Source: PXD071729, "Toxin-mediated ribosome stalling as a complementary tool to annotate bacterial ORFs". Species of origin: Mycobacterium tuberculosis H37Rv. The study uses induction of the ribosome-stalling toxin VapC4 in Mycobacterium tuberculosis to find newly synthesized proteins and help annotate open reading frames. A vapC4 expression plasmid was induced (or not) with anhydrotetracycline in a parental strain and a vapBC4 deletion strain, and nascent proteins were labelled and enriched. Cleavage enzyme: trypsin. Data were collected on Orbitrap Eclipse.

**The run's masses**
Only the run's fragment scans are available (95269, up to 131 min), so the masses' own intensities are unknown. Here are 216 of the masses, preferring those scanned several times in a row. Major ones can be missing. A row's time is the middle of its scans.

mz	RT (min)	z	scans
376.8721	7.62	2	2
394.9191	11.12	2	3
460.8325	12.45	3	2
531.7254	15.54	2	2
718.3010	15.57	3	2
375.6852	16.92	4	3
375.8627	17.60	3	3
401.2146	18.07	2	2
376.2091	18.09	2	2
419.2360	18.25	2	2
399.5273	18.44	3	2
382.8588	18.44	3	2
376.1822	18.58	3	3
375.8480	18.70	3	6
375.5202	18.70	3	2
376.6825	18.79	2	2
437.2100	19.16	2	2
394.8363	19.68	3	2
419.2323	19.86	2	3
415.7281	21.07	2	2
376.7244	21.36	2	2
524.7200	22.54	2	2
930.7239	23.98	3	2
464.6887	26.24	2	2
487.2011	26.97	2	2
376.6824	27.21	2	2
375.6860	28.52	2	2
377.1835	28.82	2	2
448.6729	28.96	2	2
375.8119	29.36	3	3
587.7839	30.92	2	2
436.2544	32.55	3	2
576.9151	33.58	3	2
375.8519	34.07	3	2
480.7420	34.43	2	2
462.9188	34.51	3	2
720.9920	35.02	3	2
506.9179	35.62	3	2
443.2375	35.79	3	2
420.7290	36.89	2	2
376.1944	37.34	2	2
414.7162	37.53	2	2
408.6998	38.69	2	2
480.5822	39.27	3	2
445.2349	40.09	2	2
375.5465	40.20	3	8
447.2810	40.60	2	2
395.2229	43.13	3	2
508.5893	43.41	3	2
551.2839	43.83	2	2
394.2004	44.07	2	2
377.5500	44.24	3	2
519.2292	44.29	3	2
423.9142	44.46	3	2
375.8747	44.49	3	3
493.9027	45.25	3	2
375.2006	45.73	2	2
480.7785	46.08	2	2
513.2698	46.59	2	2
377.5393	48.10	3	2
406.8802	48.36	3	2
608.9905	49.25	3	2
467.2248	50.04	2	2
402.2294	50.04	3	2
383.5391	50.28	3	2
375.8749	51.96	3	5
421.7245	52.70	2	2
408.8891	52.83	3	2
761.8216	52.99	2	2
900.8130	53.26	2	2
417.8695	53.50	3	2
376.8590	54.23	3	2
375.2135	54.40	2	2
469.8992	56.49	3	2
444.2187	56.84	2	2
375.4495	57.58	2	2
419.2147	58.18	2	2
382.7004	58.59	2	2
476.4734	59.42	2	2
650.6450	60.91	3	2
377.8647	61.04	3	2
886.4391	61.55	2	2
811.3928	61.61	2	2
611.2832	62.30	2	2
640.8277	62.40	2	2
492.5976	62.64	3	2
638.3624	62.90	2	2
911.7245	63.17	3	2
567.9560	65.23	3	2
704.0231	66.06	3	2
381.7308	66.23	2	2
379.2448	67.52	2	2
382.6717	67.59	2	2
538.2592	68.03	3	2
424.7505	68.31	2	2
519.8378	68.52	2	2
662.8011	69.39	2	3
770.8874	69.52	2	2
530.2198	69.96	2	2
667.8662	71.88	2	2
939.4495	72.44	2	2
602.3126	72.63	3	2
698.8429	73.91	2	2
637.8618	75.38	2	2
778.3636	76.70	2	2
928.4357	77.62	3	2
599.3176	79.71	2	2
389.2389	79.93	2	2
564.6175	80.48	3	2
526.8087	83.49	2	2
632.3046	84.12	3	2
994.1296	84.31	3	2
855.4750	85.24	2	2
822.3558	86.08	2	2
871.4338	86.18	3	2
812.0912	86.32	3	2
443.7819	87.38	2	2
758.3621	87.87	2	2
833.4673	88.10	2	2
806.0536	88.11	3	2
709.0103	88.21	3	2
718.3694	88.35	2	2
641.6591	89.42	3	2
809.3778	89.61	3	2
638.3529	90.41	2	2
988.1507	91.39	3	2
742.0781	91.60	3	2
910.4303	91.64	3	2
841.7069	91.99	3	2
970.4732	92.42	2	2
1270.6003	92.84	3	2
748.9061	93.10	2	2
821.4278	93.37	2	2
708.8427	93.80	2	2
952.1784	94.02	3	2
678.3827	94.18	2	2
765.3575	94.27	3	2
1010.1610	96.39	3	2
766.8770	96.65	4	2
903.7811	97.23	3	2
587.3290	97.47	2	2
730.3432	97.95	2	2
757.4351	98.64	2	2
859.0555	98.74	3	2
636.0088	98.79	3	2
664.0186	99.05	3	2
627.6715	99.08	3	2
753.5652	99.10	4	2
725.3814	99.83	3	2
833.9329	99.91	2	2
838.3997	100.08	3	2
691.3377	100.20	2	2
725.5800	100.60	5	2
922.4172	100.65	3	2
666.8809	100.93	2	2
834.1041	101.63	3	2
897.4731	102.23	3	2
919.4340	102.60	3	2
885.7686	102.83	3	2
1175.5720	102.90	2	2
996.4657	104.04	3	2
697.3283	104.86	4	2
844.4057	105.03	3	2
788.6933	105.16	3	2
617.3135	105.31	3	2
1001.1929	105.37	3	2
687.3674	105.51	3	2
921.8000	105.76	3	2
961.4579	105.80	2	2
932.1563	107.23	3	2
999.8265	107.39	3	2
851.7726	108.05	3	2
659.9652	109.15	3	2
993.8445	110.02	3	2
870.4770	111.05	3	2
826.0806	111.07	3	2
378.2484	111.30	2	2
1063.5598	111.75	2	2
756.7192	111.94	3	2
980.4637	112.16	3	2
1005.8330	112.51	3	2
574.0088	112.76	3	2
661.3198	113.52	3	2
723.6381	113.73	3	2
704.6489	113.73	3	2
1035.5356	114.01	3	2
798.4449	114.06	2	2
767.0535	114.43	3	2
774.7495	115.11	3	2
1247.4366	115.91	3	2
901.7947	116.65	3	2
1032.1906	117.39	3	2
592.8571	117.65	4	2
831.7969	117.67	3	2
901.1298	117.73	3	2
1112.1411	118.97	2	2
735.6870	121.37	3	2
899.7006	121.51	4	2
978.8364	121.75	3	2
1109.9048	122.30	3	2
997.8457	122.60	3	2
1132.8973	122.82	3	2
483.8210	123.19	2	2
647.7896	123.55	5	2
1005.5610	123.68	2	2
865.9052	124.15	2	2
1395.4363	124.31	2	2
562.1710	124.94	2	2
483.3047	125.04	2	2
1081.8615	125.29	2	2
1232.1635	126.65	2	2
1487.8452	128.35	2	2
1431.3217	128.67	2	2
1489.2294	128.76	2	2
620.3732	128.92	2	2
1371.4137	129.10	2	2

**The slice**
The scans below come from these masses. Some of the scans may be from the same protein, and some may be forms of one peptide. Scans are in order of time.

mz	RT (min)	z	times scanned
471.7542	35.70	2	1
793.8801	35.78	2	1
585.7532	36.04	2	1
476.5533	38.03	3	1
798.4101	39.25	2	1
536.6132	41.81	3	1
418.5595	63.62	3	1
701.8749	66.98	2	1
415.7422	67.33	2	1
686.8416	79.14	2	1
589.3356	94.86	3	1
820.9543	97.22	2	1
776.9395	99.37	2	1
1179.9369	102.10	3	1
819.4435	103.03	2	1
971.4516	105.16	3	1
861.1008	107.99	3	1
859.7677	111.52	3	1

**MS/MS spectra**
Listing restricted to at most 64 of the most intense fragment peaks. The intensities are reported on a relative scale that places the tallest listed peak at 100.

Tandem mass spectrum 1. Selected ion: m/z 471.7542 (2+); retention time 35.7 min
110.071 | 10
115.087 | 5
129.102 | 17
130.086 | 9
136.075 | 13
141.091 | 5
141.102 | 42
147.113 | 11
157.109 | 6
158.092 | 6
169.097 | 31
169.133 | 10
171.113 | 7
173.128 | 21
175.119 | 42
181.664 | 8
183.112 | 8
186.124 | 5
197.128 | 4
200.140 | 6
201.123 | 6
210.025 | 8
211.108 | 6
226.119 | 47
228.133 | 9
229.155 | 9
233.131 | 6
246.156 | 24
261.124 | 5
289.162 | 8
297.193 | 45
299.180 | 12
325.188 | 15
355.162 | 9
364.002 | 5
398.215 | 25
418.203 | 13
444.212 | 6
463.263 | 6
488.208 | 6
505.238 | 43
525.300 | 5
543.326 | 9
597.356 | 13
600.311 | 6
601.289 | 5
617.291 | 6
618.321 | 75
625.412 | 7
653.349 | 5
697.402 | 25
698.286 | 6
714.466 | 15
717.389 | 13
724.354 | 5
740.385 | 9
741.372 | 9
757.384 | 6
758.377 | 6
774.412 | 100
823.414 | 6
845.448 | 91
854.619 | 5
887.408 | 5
Best candidate: PAGVLSGGER [99%]
Source protein: Energy-dependent translational throttle protein EttA (ettA, P9WQK3)
Assignments: 141.102 [a2] | 157.109 [y1-H2O] | 158.092 [y1-NH3] | 169.097 [b2] | 173.128 [internal LS-CO] | 175.119 [y1] | 183.112 [internal LS-H2O] | 201.123 [internal LS] | 226.119 [b3] | 228.133 [internal AGV] | 297.193 [a4] | 325.188 [b4] | 418.203 [y4] | 488.208 [y5-NH3] | 505.238 [y5] | 525.300 [b6] | 600.311 [y6-H2O] | 601.289 [y6-NH3] | 618.321 [y6] | 717.389 [y7] | 757.384 [y8-NH3] | 774.412 [y8] | 845.448 [y9]

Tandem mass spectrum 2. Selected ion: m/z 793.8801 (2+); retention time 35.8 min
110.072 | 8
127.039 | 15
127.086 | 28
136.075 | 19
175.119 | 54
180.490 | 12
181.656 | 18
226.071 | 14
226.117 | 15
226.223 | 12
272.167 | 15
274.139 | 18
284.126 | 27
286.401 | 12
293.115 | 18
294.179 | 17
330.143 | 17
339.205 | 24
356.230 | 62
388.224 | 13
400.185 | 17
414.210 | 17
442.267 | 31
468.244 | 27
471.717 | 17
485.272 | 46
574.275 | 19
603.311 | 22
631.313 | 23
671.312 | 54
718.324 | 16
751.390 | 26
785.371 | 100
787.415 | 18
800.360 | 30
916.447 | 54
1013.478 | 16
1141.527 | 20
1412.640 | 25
Best candidate: RQEAADEAAAQVGDR [99%]
Source protein: Probable short-chain type dehydrogenase/reductase (fabG5, I6YEB6)
Assignments: 175.119 [y1] | 330.143 [y3-NH3] | 400.185 [internal QEAA] | 414.210 [b3] | 471.717 [b9++] | 671.312 [b6] | 785.371 [parent-NH3++] | 787.415 [y8] | 800.360 [b7] | 916.447 [y9] | 1013.478 [b10] | 1141.527 [b11] | 1412.640 [b14]

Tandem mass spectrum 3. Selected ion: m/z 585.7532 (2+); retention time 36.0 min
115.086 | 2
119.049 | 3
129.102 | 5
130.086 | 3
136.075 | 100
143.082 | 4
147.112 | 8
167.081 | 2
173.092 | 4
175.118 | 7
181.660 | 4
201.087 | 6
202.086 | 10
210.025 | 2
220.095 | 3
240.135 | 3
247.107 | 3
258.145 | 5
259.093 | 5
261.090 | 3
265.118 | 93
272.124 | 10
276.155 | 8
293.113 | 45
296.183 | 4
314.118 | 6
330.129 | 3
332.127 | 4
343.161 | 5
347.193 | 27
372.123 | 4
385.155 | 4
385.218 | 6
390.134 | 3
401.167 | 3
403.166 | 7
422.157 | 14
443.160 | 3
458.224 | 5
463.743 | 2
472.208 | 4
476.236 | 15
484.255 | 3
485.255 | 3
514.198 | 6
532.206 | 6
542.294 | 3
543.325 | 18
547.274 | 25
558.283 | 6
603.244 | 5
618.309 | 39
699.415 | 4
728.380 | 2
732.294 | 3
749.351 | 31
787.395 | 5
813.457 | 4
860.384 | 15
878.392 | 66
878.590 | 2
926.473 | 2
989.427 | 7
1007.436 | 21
Best candidate: YEEMAAEAEK [99%]
Source protein: Energy-dependent translational throttle protein EttA (ettA, P9WQK3)
Assignments: 115.086 [internal AA-CO] | 129.102 [y1-H2O] | 130.086 [y1-NH3] | 136.075 [imm Y] | 143.082 [internal AA] | 147.112 [y1] | 173.092 [internal AE-CO] | 201.087 [internal AE] | 258.145 [y2-H2O] | 259.093 [internal EE] | 261.090 [internal EM] | 265.118 [a2] | 272.124 [internal AAE] | 276.155 [y2] | 293.113 [b2] | 314.118 [internal EMA-H2O] | 330.129 [internal EAE] | 332.127 [internal EMA] | 343.161 [internal AAEA] | 347.193 [y3] | 372.123 [internal EEM-H2O] | 390.134 [internal EEM] | 401.167 [internal AEAE] | 403.166 [internal EMAA] | 422.157 [b3] | 458.224 [y4-H2O] | 476.236 [y4] | 547.274 [y5] | 618.309 [y6] | 749.351 [y7] | 860.384 [y8-H2O] | 878.392 [y8] | 989.427 [y9-H2O] | 1007.436 [y9]

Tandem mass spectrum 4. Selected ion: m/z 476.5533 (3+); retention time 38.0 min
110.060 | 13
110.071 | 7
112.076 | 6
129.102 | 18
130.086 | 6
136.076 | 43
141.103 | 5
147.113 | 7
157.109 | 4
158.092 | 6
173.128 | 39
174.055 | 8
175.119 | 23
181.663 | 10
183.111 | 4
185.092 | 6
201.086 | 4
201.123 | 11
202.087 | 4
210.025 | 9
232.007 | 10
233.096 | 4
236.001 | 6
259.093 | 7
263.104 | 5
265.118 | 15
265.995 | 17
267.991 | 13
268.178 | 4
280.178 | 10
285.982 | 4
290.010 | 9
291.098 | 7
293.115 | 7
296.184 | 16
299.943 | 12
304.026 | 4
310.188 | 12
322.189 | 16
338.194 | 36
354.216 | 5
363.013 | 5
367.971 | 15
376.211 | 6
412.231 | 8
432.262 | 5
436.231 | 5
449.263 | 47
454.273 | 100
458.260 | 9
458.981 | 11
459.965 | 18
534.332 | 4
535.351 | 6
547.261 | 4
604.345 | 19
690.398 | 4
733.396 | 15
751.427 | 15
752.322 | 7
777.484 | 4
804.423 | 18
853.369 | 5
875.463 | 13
Relative to scan 3, this peptide measures about 257.15 Da heavier. The peaks in common include scan 3's b2. Shifted by that mass: that scan's y3 to 604.345 (y5 here), y4 to 733.396 (y6 here), y5 to 804.423 (y7 here), y6 to 875.463 (y8 here).
Best candidate: YEEMAAEAEKTR [99%]
Source protein: Energy-dependent translational throttle protein EttA (ettA, P9WQK3)
Assignments: 136.076 [imm Y] | 157.109 [y1-H2O] | 158.092 [y1-NH3] | 175.119 [y1] | 265.118 [a2] | 293.115 [b2] | 604.345 [y5] | 733.396 [y6] | 804.423 [y7] | 875.463 [y8]

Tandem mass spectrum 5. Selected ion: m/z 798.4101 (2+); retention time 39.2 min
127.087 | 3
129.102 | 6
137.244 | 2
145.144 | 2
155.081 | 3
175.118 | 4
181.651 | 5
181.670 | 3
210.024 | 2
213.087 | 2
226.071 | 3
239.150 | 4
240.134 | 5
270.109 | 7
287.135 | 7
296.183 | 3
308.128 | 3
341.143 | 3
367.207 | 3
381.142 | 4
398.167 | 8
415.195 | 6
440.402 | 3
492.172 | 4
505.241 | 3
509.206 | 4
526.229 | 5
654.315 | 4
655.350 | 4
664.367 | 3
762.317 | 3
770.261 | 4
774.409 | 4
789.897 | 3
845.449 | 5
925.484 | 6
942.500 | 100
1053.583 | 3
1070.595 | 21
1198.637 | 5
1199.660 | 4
Compared with scan 1, the neutral mass is about 653.31 Da heavier. Shared peaks include scan 1's y1, y5, y8 and y9.
Best candidate: GPDQQKPAGVLSGGER [99%]
Source protein: Energy-dependent translational throttle protein EttA (ettA, P9WQK3)
Assignments: 127.087 [a2] | 155.081 [b2] | 175.118 [y1] | 213.087 [internal PD] | 270.109 [b3] | 287.135 [y2-NH3] | 341.143 [internal PDQ] | 381.142 [b4-NH3] | 398.167 [b4] | 505.241 [y5] | 509.206 [b5-NH3] | 526.229 [b5] | 654.315 [b6] | 655.350 [y13-NH3++] | 774.409 [y8] | 789.897 [parent-NH3++] | 845.449 [y9] | 925.484 [y10-NH3] | 942.500 [y10] | 1053.583 [y11-NH3] | 1070.595 [y11] | 1198.637 [y12]

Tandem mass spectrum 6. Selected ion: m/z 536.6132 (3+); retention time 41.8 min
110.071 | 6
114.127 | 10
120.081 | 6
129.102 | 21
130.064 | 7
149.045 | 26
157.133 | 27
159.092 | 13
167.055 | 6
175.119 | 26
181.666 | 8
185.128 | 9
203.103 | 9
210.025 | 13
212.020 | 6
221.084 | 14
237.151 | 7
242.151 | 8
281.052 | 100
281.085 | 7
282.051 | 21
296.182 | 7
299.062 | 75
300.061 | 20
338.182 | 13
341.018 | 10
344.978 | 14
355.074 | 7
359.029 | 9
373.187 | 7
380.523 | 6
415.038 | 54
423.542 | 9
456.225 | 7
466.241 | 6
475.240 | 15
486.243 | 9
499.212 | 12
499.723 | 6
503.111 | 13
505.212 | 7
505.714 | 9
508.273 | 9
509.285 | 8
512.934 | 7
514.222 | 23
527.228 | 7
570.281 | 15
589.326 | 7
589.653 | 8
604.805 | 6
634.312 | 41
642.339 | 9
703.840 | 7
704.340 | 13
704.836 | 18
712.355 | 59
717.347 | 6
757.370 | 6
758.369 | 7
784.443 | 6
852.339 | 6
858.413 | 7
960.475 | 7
Best candidate: ALGVGAHAVDEDAARR [90%]
Source protein: Probable short-chain type dehydrogenase/reductase (fabG5, I6YEB6)
Assignments: 110.071 [imm H] | 157.133 [a2] | 175.119 [y1] | 185.128 [b2] | 237.151 [y4++] | 242.151 [b3] | 466.241 [y8++] | 475.240 [y14+++] | 512.934 [y15+++] | 570.281 [y10++] | 634.312 [y12++] | 703.840 [y14-NH3++] | 712.355 [y14++]

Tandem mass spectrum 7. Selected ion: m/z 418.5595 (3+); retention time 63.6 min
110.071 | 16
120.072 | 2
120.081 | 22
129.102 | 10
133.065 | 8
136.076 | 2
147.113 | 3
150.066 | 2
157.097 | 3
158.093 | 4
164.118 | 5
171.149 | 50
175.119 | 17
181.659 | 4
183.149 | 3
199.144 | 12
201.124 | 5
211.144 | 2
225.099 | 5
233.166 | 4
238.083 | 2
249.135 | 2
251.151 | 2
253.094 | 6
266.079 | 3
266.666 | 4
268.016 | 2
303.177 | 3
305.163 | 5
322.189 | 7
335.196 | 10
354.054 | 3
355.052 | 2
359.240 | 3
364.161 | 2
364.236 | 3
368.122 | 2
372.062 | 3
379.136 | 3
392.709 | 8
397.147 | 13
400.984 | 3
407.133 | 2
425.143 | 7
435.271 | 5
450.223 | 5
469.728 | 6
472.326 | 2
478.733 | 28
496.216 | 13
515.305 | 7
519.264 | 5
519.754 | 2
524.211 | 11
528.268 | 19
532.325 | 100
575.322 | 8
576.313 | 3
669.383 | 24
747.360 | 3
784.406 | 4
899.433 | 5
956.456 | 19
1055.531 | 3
Best candidate: VVVGDDHPLFR [99%]
Source protein: Probable transcriptional regulatory protein NarL (narL, P9WGM5)
Assignments: 110.071 [imm H] | 120.081 [imm F] | 129.102 [internal VG-CO] | 157.097 [internal VG] | 158.093 [y1-NH3] | 171.149 [a2] | 175.119 [y1] | 183.149 [internal PL-CO] | 199.144 [b2] | 211.144 [internal PL] | 225.099 [internal DH-CO] | 253.094 [internal DH] | 266.666 [y4++] | 305.163 [y2-NH3] | 322.189 [y2] | 335.196 [y5++] | 368.122 [internal DDH] | 392.709 [y6++] | 425.143 [internal GDDH] | 435.271 [y3] | 450.223 [y7++] | 469.728 [y8-H2O++] | 478.733 [y8++] | 519.264 [y9-H2O++] | 519.754 [y9-NH3++] | 528.268 [y9++] | 532.325 [y4] | 669.383 [y5] | 784.406 [y6] | 899.433 [y7] | 956.456 [y8] | 1055.531 [y9]

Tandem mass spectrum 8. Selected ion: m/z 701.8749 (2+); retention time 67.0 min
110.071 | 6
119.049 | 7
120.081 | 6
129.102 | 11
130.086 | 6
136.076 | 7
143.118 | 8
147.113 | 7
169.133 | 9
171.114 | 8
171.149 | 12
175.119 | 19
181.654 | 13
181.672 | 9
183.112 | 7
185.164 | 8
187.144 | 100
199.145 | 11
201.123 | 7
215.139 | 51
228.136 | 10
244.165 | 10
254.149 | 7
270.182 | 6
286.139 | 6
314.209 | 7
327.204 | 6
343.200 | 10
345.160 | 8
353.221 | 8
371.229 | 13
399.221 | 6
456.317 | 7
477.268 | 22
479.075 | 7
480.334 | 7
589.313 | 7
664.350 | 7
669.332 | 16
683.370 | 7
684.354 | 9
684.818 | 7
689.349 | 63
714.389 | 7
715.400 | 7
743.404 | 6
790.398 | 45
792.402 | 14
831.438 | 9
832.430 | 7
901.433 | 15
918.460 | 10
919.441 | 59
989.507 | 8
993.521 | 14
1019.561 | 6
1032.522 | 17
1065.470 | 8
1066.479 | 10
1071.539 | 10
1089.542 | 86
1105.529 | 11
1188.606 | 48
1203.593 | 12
Best candidate: TIVGLETPDSGSVK [99%]
Source protein: Energy-dependent translational throttle protein EttA (ettA, P9WQK3)
Assignments: 129.102 [y1-H2O] | 130.086 [y1-NH3] | 143.118 [internal GL-CO] | 147.113 [y1] | 171.114 [internal GL] | 187.144 [a2] | 215.139 [b2] | 270.182 [internal IVG] | 314.209 [b3] | 353.221 [b4-H2O] | 371.229 [b4] | 477.268 [y5] | 689.349 [y7] | 790.398 [y8] | 901.433 [y9-H2O] | 919.441 [y9] | 1032.522 [y10] | 1071.539 [y11-H2O] | 1089.542 [y11] | 1188.606 [y12]

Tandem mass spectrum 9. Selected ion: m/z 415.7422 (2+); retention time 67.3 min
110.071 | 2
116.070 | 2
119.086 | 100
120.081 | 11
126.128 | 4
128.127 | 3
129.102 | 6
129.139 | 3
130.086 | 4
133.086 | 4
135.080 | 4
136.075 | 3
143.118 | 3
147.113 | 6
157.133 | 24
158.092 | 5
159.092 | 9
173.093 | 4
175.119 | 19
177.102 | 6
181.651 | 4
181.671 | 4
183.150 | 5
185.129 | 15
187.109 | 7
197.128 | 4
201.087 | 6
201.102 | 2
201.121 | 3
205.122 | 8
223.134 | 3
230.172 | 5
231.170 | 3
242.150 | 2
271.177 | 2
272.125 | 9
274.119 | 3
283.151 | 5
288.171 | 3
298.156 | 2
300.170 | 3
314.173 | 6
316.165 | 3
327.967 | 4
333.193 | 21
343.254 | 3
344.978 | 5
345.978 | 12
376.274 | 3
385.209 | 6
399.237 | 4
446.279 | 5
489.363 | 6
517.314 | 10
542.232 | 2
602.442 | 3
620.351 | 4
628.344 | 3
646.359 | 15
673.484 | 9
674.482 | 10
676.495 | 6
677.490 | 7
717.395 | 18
Best candidate: LAEALWK [99%]
Source protein: Probable short-chain type dehydrogenase/reductase (fabG5, I6YEB6)
Assignments: 129.102 [y1-H2O] | 130.086 [y1-NH3] | 147.113 [y1] | 157.133 [a2] | 159.092 [imm W] | 185.129 [b2] | 272.125 [internal AEA] | 314.173 [b3] | 316.165 [y2-NH3] | 333.193 [y2] | 385.209 [b4] | 446.279 [y3] | 517.314 [y4] | 628.344 [y5-H2O] | 646.359 [y5] | 717.395 [y6]

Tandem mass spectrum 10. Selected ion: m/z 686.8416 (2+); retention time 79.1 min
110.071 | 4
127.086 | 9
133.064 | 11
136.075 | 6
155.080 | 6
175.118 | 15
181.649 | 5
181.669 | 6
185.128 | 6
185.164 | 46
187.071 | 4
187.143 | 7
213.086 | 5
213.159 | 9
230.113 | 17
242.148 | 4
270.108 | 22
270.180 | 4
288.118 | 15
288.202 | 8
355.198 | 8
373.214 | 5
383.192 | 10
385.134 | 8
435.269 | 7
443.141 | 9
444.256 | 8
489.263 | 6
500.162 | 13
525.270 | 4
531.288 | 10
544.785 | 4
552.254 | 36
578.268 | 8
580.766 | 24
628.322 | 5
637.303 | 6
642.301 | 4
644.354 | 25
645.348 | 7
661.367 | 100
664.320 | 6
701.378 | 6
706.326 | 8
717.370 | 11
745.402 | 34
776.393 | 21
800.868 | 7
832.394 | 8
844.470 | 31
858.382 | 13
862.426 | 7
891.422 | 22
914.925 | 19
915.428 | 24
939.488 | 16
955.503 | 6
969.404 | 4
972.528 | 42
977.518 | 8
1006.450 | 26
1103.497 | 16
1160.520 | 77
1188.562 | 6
Best candidate: VIGPDDDPEFLR [99%]
Source protein: Conserved protein (Rv0530A, V5QPR5)
Assignments: 127.086 [internal GP-CO] | 155.080 [internal GP] | 175.118 [y1] | 185.164 [a2] | 213.086 [internal PD] | 213.159 [b2] | 270.108 [internal GPD] | 270.180 [b3] | 288.202 [y2] | 383.192 [internal IGPD] | 385.134 [internal GPDD] | 435.269 [y3] | 443.141 [internal PDDD] | 552.254 [y9++] | 580.766 [y10++] | 637.303 [y11++] | 661.367 [y5] | 776.393 [y6] | 891.422 [y7] | 1006.450 [y8] | 1103.497 [y9] | 1160.520 [y10]
Likely co-fragmented peptide: ADTIQVTPQMLR, 2+, precursor 686.87. Ions: 187.071 [b2] | 288.118 [b3] | 644.354 [y5] | 745.402 [y6] | 844.470 [y7] | 972.528 [y8]

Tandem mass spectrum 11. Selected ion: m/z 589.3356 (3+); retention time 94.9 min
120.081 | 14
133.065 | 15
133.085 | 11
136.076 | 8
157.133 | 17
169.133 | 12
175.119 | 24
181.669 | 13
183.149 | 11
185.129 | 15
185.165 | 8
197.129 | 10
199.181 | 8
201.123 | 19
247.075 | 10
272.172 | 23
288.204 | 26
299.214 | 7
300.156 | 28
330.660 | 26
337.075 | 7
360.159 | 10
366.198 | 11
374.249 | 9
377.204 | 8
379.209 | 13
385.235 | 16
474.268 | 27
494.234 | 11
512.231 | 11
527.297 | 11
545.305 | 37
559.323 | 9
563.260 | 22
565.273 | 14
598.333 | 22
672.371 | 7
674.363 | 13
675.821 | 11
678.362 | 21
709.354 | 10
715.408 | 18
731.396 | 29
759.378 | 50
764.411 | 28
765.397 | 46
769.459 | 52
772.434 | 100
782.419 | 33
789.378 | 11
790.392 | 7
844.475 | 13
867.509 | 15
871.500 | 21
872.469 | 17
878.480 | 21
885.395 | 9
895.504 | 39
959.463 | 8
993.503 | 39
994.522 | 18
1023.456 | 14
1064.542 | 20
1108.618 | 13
Best candidate: GRDVVAPSLVGGLAGEIR [99%]
Source protein: Probable transcriptional regulatory protein NarL (narL, P9WGM5)
Assignments: 157.133 [internal LA-CO] | 175.119 [y1] | 185.129 [internal LA] | 201.123 [internal SL] | 288.204 [y2] | 300.156 [internal GEI] | 474.268 [y4] | 527.297 [b5] | 545.305 [y5] | 598.333 [b6] | 678.362 [b7-NH3] | 715.408 [y7] | 731.396 [b16-NH3++] | 764.411 [b8-H2O] | 765.397 [b8-NH3] | 772.434 [y8] | 782.419 [b8] | 867.509 [a9] | 871.500 [y9] | 878.480 [b9-NH3] | 895.504 [b9] | 1108.618 [b12]

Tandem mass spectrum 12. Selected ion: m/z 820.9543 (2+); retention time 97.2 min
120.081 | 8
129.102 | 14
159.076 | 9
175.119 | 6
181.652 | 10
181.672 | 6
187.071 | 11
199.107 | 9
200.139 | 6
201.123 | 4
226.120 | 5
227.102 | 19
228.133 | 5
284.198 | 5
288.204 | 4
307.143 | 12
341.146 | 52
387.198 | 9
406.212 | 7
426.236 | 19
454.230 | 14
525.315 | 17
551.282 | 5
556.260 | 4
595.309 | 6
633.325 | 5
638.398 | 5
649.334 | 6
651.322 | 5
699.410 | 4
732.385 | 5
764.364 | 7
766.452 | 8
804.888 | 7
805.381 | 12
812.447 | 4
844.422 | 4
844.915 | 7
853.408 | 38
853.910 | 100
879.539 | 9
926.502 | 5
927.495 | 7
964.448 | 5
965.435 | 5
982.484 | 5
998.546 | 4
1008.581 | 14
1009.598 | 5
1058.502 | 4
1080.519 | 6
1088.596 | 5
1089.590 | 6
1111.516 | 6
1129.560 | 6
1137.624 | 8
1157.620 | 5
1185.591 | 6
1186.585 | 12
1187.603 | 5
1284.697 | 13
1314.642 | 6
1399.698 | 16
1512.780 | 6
Best candidate: KLDFEEIQIPVGPR [99%]
Source protein: Energy-dependent translational throttle protein EttA (ettA, P9WQK3)
Assignments: 120.081 [imm F] | 175.119 [y1] | 525.315 [y5] | 633.325 [b5] | 638.398 [y6] | 766.452 [y7] | 812.447 [parent-NH3++] | 879.539 [y8] | 1008.581 [y9] | 1137.624 [y10] | 1284.697 [y11] | 1399.698 [y12] | 1512.780 [y13]

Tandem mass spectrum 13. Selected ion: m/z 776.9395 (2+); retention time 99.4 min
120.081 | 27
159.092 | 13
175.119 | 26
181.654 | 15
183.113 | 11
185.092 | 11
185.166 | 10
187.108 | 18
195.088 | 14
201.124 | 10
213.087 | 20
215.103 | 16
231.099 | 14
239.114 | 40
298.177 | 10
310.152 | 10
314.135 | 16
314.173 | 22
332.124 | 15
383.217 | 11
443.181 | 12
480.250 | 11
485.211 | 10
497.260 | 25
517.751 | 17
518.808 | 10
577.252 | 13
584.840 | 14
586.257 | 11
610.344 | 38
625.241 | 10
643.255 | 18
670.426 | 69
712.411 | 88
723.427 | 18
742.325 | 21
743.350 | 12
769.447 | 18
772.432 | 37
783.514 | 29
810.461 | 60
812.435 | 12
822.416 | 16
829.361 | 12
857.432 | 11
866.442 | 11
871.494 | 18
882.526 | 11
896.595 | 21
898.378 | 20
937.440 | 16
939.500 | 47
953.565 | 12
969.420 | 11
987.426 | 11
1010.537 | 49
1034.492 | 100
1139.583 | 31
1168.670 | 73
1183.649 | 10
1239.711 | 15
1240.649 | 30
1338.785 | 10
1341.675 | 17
Compared with scan 11, the neutral mass is about 213.12 Da lighter. Recurring here: scan 11's y1, y8 and y9. Moved by the same mass: scan 11's b5 to 314.173 (b3 here).
Best candidate: DVVAPSLVGGLAGEIR [90%]
Source protein: Probable transcriptional regulatory protein NarL (narL, P9WGM5)
Assignments: 175.119 [y1] | 187.108 [a2] | 215.103 [b2] | 314.173 [b3] | 584.840 [y12++] | 772.432 [y8] | 871.494 [y9] | 1168.670 [y12] | 1239.711 [y13] | 1338.785 [y14]
Likely co-fragmented peptide: THADSMVSSATTEAESILNHAR, 3+, precursor 776.70. Ions: 239.114 [b2] | 310.152 [b3] | 383.217 [y3] | 497.260 [y4] | 610.344 [y5] | 643.255 [b6] | 723.427 [y6] | 742.325 [b7] | 810.461 [y7] | 939.500 [y8] | 987.426 [b10] | 1010.537 [y9] | 1139.583 [y10] | 1341.675 [y12]

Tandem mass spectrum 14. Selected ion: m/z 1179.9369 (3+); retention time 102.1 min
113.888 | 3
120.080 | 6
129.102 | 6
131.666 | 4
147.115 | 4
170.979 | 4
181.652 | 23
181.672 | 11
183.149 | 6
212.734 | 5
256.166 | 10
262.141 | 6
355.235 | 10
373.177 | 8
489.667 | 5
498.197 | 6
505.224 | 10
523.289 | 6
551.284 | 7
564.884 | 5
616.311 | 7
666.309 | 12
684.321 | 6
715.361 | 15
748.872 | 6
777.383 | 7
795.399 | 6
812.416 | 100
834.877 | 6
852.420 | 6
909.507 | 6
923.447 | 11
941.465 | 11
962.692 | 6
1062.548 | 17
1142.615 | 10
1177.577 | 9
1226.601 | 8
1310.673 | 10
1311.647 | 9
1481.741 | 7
Best candidate: IMAGLDKPNNGDAFLATGATVGILQQEPPLNEDK [60%]
Source protein: Energy-dependent translational throttle protein EttA (ettA, P9WQK3), if the peptide is right
Assignments: 120.080 [imm F] | 129.102 [y1-H2O] | 147.115 [y1] | 262.141 [y2] | 355.235 [internal ILQ] | 373.177 [y3-H2O] | 498.197 [internal PNNGD] | 505.224 [y4] | 551.284 [internal PPLNE] | 666.309 [internal PPLNED] | 715.361 [y6] | 795.399 [y7-NH3] | 812.416 [y7] | 923.447 [y8-H2O] | 941.465 [y8] | 1226.601 [b12] | 1310.673 [y11]

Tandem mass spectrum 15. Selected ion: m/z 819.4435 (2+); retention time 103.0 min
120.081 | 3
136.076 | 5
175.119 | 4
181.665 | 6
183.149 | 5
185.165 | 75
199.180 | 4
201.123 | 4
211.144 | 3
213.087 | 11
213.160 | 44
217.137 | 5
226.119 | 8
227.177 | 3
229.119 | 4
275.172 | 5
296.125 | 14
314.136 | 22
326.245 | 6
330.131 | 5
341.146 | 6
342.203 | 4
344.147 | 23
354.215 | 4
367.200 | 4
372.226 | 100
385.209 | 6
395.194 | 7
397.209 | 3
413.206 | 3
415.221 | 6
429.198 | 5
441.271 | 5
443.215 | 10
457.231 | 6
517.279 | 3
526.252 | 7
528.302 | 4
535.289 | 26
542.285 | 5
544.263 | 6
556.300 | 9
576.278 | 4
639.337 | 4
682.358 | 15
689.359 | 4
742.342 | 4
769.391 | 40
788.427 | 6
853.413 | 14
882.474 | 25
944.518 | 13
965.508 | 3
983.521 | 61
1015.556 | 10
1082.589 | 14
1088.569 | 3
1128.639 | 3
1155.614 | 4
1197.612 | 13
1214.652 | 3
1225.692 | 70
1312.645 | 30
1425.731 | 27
Best candidate: VILDDVTLSFYPGAK [99%]
Source protein: Energy-dependent translational throttle protein EttA (ettA, P9WQK3)
Assignments: 120.081 [imm F] | 136.076 [imm Y] | 185.165 [a2] | 199.180 [internal IL-CO] | 201.123 [y2-NH3] | 213.160 [b2] | 226.119 [internal PGA] | 227.177 [internal IL] | 229.119 [internal LD] | 275.172 [y3] | 326.245 [b3] | 330.131 [internal DDV] | 342.203 [internal ILD] | 344.147 [internal LDD] | 354.215 [y4-H2O] | 372.226 [y4] | 441.271 [b4] | 443.215 [internal LDDV] | 457.231 [internal ILDD] | 528.302 [a5] | 535.289 [y5] | 556.300 [b5] | 682.358 [y6] | 769.391 [y7] | 882.474 [y8] | 965.508 [y9-H2O] | 983.521 [y9] | 1082.589 [y10] | 1197.612 [y11] | 1312.645 [y12] | 1425.731 [y13]

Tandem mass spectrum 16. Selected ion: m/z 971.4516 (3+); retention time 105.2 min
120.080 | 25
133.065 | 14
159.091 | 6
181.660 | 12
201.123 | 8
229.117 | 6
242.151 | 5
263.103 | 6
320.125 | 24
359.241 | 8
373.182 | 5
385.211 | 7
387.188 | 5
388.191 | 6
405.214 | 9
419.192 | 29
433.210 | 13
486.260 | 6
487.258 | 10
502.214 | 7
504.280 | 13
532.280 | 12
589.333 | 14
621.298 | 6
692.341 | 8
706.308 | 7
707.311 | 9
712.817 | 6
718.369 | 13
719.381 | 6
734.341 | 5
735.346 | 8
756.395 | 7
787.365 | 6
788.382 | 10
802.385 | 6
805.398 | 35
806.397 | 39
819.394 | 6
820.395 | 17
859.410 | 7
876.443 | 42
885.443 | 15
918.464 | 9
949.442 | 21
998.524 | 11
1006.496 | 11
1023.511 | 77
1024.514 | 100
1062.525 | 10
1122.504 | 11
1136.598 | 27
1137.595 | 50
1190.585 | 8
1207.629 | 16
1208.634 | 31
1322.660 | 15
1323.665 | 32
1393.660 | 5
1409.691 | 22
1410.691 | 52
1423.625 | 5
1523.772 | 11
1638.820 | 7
Best candidate: LQEELDHADAWDLDAQLEQAM[+15.9949]DALR [90%]
Source protein: Energy-dependent translational throttle protein EttA (ettA, P9WQK3)
Assignments: 159.091 [imm W] | 242.151 [b2] | 359.241 [y3] | 433.210 [b7++] | 621.298 [y5] | 692.341 [y6] | 802.385 [y7-H2O] | 820.395 [y7] | 885.443 [y8-CH4SO] | 949.442 [y8] | 998.524 [y9-CH4SO] | 1062.525 [y9] | 1122.504 [b10] | 1190.585 [y10] | 1423.625 [b12]

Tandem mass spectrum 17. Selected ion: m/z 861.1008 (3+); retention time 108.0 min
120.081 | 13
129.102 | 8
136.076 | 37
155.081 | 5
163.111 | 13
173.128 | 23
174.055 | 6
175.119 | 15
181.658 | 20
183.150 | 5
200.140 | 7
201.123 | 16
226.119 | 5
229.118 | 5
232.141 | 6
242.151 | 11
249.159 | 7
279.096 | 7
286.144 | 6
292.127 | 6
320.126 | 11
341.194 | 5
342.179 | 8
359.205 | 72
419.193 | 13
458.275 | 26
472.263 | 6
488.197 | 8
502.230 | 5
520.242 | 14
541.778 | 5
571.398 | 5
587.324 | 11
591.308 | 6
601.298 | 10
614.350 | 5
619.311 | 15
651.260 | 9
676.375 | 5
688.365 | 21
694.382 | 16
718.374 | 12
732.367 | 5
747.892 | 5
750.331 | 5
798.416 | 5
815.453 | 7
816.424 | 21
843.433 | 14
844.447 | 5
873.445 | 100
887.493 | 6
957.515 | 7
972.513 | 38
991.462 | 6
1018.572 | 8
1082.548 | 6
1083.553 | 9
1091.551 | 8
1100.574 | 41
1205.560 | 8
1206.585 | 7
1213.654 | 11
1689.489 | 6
Best candidate: TVW[+3.9949]EVVSDGLDYIQVGQTEVPSR [90%]
Source protein: Energy-dependent translational throttle protein EttA (ettA, P9WQK3)
Assignments: 136.076 [imm Y] | 173.128 [a2] | 175.119 [y1] | 201.123 [b2] | 229.118 [internal EV] | 242.151 [internal IQ] | 279.096 [internal DY] | 320.126 [internal W[+3.9949]E] | 341.194 [y3-H2O] | 342.179 [y3-NH3] | 359.205 [y3] | 419.193 [internal VW[+3.9949]E] | 458.275 [y4] | 502.230 [b4-H2O] | 520.242 [b4] | 601.298 [b5-H2O] | 619.311 [b5] | 688.365 [y6] | 718.374 [b6] | 798.416 [y7-H2O] | 816.424 [y7] | 873.445 [y8] | 972.513 [y9] | 1083.553 [y10-NH3] | 1100.574 [y10] | 1213.654 [y11]

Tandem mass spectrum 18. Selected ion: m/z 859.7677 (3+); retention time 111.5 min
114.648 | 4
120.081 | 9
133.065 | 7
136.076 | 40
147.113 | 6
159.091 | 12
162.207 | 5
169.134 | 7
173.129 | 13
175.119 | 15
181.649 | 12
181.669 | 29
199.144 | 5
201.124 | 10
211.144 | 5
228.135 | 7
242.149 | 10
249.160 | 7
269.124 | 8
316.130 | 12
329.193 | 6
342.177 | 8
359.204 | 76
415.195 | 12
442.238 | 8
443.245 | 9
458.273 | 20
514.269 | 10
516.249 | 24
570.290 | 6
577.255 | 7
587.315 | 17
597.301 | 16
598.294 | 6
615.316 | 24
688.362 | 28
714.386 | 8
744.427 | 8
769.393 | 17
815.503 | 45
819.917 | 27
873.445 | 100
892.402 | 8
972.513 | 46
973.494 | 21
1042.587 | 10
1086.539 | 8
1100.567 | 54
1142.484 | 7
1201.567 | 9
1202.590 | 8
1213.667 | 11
Relative to scan 17, this peptide measures about 4.00 Da lighter. Shared peaks include that scan's y1, y3, y4, y6, y8, y9, y10 and y11. Shifted by that mass: that scan's b4 to 516.249, b5 to 615.316, b6 to 714.386.
Best candidate: TVWEVVSDGLDYIQVGQTEVPSR [99%]
Source protein: Energy-dependent translational throttle protein EttA (ettA, P9WQK3)
Assignments: 136.076 [imm Y] | 159.091 [imm W] | 173.129 [a2] | 175.119 [y1] | 199.144 [internal VV] | 201.124 [b2] | 228.135 [internal QV] | 242.149 [internal IQ] | 316.130 [internal WE] | 342.177 [y3-NH3] | 359.204 [y3] | 415.195 [internal VWE] | 458.273 [y4] | 514.269 [internal VWEV] | 516.249 [b4] | 570.290 [y5-NH3] | 587.315 [y5] | 597.301 [b5-H2O] | 615.316 [b5] | 688.362 [y6] | 714.386 [b6] | 873.445 [y8] | 972.513 [y9] | 1086.539 [b10] | 1100.567 [y10] | 1201.567 [b11] | 1213.667 [y11]

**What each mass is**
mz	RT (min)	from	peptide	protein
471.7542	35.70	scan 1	PAGVLSGGER	ettA
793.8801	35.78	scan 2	RQEAADEAAAQVGDR	fabG5
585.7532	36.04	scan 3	YEEMAAEAEK	ettA
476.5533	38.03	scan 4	YEEMAAEAEKTR	ettA
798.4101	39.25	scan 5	GPDQQKPAGVLSGGER	ettA
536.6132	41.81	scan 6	ALGVGAHAVDEDAARR	fabG5
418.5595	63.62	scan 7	VVVGDDHPLFR	narL
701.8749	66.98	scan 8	TIVGLETPDSGSVK	ettA
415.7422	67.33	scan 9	LAEALWK	fabG5
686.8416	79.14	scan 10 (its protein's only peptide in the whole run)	VIGPDDDPEFLR	Conserved protein (V5QPR5) (rests on one peptide)
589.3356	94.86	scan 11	GRDVVAPSLVGGLAGEIR	narL
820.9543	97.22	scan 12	KLDFEEIQIPVGPR	ettA
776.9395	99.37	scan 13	DVVAPSLVGGLAGEIR	narL
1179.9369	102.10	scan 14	IMAGLDKPNNGDAFLATGATVGILQQEPPLNEDK (uncertain)	ettA, if the peptide is right
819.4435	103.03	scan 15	VILDDVTLSFYPGAK	ettA
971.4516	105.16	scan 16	LQEELDHADAWDLDAQLEQAM[+15.9949]DALR	ettA
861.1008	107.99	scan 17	TVW[+3.9949]EVVSDGLDYIQVGQTEVPSR	ettA
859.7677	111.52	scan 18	TVWEVVSDGLDYIQVGQTEVPSR	ettA

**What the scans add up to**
- Scans 1, 3, 4, 5, 8, 12, 15, 16, 17 and 18: 9 peptides of Energy-dependent translational throttle protein EttA (ettA, P9WQK3). These scans cover residues 19-33, 125-149, 291-316, 366-379, 401-423 and 433-448 of its 558 residues. Scan 14 may belong here too.
- Scans 2, 6 and 9: 3 peptides of Probable short-chain type dehydrogenase/reductase (fabG5, I6YEB6). These scans cover residues 41-71 and 191-197 of its 260 residues.
- Scans 7, 11 and 13: 3 peptides of Probable transcriptional regulatory protein NarL (narL, P9WGM5). These scans cover residues 11-21 and 128-145 of its 216 residues.